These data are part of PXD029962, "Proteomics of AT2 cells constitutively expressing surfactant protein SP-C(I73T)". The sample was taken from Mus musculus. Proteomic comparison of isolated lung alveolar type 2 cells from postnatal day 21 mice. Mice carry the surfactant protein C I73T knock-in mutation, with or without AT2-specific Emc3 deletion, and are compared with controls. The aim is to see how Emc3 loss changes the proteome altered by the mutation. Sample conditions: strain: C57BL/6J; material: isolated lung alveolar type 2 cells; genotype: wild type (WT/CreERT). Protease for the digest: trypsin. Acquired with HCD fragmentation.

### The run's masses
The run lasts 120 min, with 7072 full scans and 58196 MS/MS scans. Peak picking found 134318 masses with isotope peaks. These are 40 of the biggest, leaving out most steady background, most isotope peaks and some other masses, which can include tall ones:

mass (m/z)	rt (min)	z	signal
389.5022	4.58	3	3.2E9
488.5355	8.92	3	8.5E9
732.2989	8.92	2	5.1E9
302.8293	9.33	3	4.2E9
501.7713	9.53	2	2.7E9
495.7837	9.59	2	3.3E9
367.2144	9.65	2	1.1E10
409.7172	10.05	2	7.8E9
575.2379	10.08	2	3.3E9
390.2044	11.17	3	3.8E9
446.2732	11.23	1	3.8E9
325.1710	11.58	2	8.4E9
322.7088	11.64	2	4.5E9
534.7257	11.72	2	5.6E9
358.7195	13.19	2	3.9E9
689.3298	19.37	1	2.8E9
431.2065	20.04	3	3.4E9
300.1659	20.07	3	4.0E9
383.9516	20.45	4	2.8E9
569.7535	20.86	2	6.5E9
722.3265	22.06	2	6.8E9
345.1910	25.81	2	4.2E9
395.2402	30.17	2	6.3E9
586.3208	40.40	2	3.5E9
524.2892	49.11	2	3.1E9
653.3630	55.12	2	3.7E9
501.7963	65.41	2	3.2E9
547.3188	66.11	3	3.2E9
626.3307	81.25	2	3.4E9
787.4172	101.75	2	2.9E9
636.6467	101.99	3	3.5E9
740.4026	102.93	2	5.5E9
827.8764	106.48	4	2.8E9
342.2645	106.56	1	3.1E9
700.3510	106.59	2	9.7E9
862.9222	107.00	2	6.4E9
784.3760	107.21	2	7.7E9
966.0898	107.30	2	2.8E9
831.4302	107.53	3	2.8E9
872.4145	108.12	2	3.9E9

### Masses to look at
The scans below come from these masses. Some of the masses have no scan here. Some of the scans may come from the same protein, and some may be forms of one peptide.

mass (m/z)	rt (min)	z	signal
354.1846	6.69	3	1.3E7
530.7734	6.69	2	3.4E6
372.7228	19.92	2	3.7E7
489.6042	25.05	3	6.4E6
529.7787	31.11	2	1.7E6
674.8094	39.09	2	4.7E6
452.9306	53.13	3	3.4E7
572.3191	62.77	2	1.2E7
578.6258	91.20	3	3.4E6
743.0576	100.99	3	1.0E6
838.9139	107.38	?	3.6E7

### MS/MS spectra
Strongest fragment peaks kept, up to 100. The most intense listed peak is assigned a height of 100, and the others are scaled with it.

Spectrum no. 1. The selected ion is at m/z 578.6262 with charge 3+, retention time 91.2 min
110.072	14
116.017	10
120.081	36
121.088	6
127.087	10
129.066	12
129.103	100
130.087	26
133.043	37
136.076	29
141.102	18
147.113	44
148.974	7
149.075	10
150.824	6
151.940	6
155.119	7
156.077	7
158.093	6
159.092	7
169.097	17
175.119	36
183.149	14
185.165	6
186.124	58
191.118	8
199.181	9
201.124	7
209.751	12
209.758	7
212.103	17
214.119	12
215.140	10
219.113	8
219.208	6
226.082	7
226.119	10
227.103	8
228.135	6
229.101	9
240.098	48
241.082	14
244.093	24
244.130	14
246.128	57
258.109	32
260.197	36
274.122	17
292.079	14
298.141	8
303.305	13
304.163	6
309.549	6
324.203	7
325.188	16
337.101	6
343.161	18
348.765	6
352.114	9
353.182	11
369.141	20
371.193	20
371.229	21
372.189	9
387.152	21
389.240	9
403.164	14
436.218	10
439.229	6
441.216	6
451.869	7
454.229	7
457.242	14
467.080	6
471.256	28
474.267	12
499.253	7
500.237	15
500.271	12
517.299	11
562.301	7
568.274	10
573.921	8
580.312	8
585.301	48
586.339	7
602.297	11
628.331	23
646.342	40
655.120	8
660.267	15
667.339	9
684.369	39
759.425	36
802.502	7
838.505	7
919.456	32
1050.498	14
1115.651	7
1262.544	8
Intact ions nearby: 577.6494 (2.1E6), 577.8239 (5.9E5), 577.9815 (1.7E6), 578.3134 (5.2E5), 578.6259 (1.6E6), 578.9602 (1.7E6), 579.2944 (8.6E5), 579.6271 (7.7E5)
Best match: NVKDQVMC[Carbamidomethyl]IEQEIK, probability 0.99
Protein: Signal transducer and activator of transcription 1 (Stat1, P42225)
Assignments: 129.103 (y1-18), 130.087 (y1-17), 133.043 (Imm-C(cam)), 147.113 (y1), 186.124 (a2), 214.119 (b2), 260.197 (y2), 324.203 (b3-18), 325.188 (b3-17), 343.161 (internal DQV), 353.182 (internal IEQ-18), 369.141 (internal EQE-18), 371.193 (internal IEQ), 371.229 (y3-18), 372.189 (internal KDQ), 387.152 (internal EQE), 389.240 (y3), 403.164 (internal C[Carbamidomethyl]IE), 439.229 (b4-18), 457.242 (b4), 471.256 (internal VKDQ), 500.237 (internal IEQE), 500.271 (y4-17), 517.299 (y4), 568.274 (b5-17), 585.301 (b5), 628.331 (y5-18), 646.342 (y5), 667.339 (b6-17), 684.369 (b6), 759.425 (y6), 919.456 (y7), 1050.498 (y8)

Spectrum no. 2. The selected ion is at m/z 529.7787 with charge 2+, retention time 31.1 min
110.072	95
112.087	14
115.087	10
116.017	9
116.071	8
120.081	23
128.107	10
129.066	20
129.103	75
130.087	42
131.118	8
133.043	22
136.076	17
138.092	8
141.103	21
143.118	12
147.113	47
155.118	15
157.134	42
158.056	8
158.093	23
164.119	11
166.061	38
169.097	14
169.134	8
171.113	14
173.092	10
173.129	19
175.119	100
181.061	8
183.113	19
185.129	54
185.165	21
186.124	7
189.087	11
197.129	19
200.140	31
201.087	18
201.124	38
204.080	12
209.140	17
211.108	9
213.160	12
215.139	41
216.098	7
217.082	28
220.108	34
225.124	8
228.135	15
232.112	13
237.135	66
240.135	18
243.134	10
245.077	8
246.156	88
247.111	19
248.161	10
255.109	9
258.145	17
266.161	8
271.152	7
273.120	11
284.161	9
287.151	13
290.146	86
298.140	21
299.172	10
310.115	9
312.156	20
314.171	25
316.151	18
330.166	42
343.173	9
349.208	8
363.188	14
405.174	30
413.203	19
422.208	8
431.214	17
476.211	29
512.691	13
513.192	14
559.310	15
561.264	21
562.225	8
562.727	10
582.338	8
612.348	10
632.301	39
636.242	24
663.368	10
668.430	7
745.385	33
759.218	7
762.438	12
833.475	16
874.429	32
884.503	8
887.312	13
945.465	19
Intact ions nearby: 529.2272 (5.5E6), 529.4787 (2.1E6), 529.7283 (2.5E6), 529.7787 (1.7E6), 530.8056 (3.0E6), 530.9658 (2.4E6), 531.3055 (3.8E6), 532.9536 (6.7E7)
Best match: IAELAEADAR, probability 0.99
Protein: Centrosomal protein of 290 kDa (Cep290, Q6A078)
Assignments: 112.087 (Imm-R-17), 157.134 (a2), 158.093 (y1-17), 175.119 (y1), 185.129 (b2), 246.156 (y2), 314.171 (b3), 343.173 (y3-18), 561.264 (y5), 632.301 (y6), 745.385 (y7), 874.429 (y8), 945.465 (y9)

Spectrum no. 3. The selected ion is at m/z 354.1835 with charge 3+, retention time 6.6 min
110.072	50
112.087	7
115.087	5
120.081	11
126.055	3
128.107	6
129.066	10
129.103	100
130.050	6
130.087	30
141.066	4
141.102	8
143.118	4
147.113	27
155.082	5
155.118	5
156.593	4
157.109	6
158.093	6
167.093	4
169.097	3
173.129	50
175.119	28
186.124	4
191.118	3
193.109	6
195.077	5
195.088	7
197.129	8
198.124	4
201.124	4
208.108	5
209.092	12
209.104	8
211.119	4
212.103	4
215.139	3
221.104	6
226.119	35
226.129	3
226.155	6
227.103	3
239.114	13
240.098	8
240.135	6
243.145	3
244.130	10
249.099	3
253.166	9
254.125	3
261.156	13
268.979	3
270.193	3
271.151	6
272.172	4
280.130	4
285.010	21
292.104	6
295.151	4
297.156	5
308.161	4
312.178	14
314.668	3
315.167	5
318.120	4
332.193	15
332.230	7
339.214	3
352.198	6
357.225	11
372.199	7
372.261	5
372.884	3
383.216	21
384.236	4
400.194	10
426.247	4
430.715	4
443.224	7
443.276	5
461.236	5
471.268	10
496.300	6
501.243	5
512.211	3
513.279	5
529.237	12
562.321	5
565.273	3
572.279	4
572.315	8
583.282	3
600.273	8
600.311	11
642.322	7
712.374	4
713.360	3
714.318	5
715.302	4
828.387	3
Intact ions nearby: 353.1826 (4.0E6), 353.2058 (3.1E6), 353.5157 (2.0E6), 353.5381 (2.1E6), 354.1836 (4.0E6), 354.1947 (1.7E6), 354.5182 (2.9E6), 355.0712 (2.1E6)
Best match: SLRNEEANK, probability 0.90
Protein: Aldehyde dehydrogenase, dimeric NADP-preferring (Aldh3a1, P47739)
Assignments: 112.087 (Imm-R-17), 129.103 (y1-18), 130.087 (y1-17), 147.113 (y1), 173.129 (a2), 201.124 (b2), 243.145 (y2-18), 244.130 (y2-17), 261.156 (y2), 315.167 (y3-17), 332.193 (y3), 339.214 (b3-18), 357.225 (b3), 384.236 (internal LRN), 400.194 (internal RNE), 430.715 (y7^2), 443.224 (y4-18), 443.276 (a4), 461.236 (y4), 471.268 (b4), 513.279 (internal LRNE), 529.237 (internal RNEE), 572.315 (a5), 583.282 (b5-17), 600.311 (b5)

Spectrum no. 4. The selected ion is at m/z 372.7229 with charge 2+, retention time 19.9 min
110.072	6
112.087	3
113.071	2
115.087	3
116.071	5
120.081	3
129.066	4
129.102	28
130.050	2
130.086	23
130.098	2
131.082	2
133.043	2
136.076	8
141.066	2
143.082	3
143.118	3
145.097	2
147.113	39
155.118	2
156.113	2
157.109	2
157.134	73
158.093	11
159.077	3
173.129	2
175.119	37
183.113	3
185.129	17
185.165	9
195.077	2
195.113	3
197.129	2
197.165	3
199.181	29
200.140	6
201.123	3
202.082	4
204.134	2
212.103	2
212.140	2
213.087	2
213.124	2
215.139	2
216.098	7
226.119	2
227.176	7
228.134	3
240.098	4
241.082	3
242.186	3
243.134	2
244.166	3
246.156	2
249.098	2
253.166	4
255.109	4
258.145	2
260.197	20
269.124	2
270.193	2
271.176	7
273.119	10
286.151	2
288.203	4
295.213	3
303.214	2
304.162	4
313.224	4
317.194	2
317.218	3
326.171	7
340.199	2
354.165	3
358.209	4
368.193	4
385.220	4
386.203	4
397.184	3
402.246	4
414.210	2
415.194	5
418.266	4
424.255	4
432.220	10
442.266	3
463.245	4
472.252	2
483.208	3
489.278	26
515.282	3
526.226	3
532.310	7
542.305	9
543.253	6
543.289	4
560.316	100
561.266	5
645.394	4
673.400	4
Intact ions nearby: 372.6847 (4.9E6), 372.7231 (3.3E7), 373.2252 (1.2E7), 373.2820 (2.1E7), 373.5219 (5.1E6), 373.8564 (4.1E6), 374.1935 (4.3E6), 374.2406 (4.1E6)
Best match: ALASNLR, probability 0.99
Protein: Aldehyde dehydrogenase, dimeric NADP-preferring (Aldh3a1, P47739)
Assignments: 112.087 (Imm-R-17), 131.082 (internal AS-28), 141.066 (internal AS-18), 157.109 (y1-18), 157.134 (a2), 158.093 (y1-17), 159.077 (internal AS), 175.119 (y1), 185.129 (b2), 200.140 (internal NL-28), 202.082 (internal SN), 228.134 (internal NL), 255.109 (internal ASN-18), 270.193 (y2-18), 271.176 (y2-17), 273.119 (internal ASN), 288.203 (y2), 385.220 (y3-17), 386.203 (internal LASN), 402.246 (y3), 472.252 (y4-17), 489.278 (y4), 542.305 (y5-18), 543.289 (y5-17), 560.316 (y5), 673.400 (y6)

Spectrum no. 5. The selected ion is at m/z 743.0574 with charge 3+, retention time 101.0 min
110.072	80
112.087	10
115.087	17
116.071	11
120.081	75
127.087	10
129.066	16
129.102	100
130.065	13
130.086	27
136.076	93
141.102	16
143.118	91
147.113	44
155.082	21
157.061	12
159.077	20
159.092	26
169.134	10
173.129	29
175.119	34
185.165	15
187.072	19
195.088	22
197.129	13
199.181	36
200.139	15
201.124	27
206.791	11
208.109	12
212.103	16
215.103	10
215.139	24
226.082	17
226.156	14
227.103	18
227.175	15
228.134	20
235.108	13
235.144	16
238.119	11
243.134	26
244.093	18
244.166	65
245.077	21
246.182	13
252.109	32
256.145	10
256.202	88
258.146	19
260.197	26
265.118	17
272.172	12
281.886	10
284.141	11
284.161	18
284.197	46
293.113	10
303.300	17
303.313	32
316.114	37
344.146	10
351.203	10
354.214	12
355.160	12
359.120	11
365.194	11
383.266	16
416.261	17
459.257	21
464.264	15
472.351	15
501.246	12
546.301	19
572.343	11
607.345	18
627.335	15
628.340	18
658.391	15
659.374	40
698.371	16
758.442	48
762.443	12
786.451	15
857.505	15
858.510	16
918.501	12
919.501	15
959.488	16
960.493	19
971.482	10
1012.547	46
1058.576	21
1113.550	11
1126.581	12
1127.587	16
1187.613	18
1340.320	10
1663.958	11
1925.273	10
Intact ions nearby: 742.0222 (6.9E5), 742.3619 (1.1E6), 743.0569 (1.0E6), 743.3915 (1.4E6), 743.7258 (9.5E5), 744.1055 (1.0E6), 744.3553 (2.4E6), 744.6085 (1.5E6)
Best match: GHGIVGPDPGTLNPEQLEQLR, probability 0.90
Protein: RIIa domain-containing protein 1 (Riiad1, Q3KNY5)
Assignments: 110.072 (Imm-H), 112.087 (Imm-R-17), 175.119 (y1), 195.088 (b2), 252.109 (b3), 365.194 (b4), 416.261 (y3), 464.264 (b5), 658.391 (y5), 786.451 (y6), 1012.547 (y8), 1126.581 (y9), 1127.587 (y9 iso1)

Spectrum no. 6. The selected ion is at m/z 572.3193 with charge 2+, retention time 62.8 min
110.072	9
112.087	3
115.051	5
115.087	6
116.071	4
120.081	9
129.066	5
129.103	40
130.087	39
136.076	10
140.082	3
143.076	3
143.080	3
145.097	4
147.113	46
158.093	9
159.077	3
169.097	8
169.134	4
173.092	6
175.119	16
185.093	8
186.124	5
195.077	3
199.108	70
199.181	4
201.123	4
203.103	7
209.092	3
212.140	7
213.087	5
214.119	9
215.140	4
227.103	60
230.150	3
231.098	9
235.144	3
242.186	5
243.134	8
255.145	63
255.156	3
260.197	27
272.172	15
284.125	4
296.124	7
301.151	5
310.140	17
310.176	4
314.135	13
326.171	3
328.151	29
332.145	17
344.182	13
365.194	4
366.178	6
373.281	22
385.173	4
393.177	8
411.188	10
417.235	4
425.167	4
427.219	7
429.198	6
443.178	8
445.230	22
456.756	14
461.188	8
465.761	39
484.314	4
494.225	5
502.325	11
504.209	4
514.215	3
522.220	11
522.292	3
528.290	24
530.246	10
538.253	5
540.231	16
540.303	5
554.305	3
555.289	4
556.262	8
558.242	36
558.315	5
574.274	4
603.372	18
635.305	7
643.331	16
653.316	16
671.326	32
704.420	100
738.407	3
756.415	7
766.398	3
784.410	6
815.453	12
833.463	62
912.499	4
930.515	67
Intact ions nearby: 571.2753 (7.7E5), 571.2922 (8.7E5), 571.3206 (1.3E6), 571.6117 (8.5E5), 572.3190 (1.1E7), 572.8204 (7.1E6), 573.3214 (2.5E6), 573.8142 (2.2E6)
Best match: GGVPETTELLK, probability 0.99
Protein: Aldehyde dehydrogenase, dimeric NADP-preferring (Aldh3a1, P47739)
Assignments: 115.051 (b2), 129.103 (y1-18), 130.087 (y1-17), 147.113 (y1), 186.124 (a3), 214.119 (b3), 242.186 (y2-18), 260.197 (y2), 310.140 (internal PET-18), 314.135 (internal ETT-18), 326.171 (internal VPE), 328.151 (internal PET), 332.145 (internal ETT), 344.182 (internal TEL), 373.281 (y3), 417.235 (y7^2), 427.219 (internal VPET), 429.198 (internal PETT), 445.230 (internal TTEL), 456.756 (y8-18^2), 461.188 (internal ETTE), 465.761 (y8^2), 484.314 (y4-18), 502.325 (y4), 558.242 (internal PETTE), 603.372 (y5), 671.326 (internal PETTEL), 704.420 (y6), 815.453 (y7-18), 833.463 (y7), 912.499 (y8-18), 930.515 (y8)

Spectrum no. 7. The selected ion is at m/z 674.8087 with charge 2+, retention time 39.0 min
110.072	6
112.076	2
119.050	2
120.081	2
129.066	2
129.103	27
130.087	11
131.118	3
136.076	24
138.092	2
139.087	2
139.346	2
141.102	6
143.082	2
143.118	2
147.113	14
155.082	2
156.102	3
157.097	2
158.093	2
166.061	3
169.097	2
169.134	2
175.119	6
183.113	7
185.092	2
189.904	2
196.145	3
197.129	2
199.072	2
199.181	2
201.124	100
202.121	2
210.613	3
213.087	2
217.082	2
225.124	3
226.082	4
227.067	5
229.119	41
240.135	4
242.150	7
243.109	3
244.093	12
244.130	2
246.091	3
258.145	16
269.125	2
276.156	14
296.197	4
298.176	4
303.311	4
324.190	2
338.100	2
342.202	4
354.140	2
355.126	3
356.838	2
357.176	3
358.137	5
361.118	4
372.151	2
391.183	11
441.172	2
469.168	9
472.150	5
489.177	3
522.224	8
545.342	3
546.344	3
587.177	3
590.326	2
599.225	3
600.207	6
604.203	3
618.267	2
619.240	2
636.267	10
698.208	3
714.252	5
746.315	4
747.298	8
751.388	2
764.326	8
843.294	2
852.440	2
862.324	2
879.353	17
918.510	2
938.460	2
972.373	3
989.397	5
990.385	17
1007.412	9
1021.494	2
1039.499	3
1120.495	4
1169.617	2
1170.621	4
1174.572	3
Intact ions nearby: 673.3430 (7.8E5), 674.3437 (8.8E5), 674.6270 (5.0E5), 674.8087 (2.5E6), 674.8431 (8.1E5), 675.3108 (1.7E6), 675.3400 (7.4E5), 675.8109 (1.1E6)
Best match: DLIQDQNMDEK, probability 0.99
Protein: Pinin (Pnn, O35691)
Assignments: 129.103 (y1-18), 130.087 (y1-17), 147.113 (y1), 201.124 (a2), 229.119 (b2), 242.150 (internal IQ), 243.109 (internal QN), 244.093 (internal QD), 246.091 (internal NM), 258.145 (y2-18), 276.156 (y2), 324.190 (b3-18), 342.202 (b3), 357.176 (internal IQD), 358.137 (internal DQN), 361.118 (internal NMD), 372.151 (internal QDQ), 391.183 (y3), 489.177 (internal DQNM), 522.224 (y4), 619.240 (y5-17), 636.267 (y5), 746.315 (y6-18), 747.298 (y6-17), 764.326 (y6), 862.324 (y7-17), 879.353 (y7), 989.397 (y8-18), 990.385 (y8-17), 1007.412 (y8), 1120.495 (y9)

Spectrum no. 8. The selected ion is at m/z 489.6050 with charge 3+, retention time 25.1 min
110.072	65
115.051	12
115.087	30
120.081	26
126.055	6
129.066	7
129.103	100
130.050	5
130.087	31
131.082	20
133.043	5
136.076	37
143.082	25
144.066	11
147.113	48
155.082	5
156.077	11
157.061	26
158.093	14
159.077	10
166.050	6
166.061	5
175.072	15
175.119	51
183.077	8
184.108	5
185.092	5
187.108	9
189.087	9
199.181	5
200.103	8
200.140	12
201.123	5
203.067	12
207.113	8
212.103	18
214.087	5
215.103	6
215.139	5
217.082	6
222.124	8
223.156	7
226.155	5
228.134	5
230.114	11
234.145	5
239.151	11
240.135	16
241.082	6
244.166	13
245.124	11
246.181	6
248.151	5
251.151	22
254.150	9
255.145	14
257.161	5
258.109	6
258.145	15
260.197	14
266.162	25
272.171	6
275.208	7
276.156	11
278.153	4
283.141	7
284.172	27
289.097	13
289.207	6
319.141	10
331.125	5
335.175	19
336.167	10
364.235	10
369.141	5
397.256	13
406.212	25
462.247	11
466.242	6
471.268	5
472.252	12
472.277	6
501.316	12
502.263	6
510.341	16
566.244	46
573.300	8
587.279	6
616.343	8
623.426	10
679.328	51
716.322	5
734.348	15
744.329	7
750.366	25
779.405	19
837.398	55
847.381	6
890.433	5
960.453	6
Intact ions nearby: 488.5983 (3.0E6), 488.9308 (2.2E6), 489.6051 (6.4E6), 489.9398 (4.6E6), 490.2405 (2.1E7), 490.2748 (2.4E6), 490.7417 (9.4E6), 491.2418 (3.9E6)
Best match: SDQKQEQLLLHK, probability 0.99
Protein: Signal transducer and activator of transcription 1 (Stat1, P42225)
Assignments: 110.072 (Imm-H), 129.103 (y1-18), 130.087 (y1-17), 147.113 (y1), 175.072 (a2), 203.067 (b2), 230.114 (b4^2), 266.162 (y2-18), 284.172 (y2), 331.125 (b3), 397.256 (y3), 510.341 (y4), 587.279 (b5), 623.426 (y5), 716.322 (b6)
Looks chimeric with: AASALC[Carbamidomethyl]AGMK, charge 2, m/z 490.24; its peaks: 143.082 (b2), 278.153 (y2), 335.175 (y3), 406.212 (y4), 566.244 (y5), 679.328 (y6), 750.366 (y7), 837.398 (y8)

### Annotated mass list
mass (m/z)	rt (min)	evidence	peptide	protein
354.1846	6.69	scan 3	SLRNEEANK	Aldh3a1
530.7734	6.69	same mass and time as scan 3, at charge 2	SLRNEEANK	Aldh3a1
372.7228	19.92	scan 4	ALASNLR	Aldh3a1
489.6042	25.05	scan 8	SDQKQEQLLLHK	Stat1
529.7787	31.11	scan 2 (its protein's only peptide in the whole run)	IAELAEADAR	Cep290 (rests on one peptide)
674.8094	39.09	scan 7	DLIQDQNMDEK	Pnn
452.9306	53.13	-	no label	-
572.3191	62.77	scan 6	GGVPETTELLK	Aldh3a1
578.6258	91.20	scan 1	NVKDQVMC[Carbamidomethyl]IEQEIK	Stat1
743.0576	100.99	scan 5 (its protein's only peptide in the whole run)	GHGIVGPDPGTLNPEQLEQLR	Riiad1 (rests on one peptide)
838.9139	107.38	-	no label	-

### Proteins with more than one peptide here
- Scans 1 and 8: 2 peptides of Signal transducer and activator of transcription 1 (Stat1, P42225). These scans cover residues 148-161 and 190-201 of its 749 residues.
- Scans 3, 4 and 6: 3 peptides of Aldehyde dehydrogenase, dimeric NADP-preferring (Aldh3a1, P47739). These scans cover residues 47-53, 168-178 and 432-440 of its 453 residues.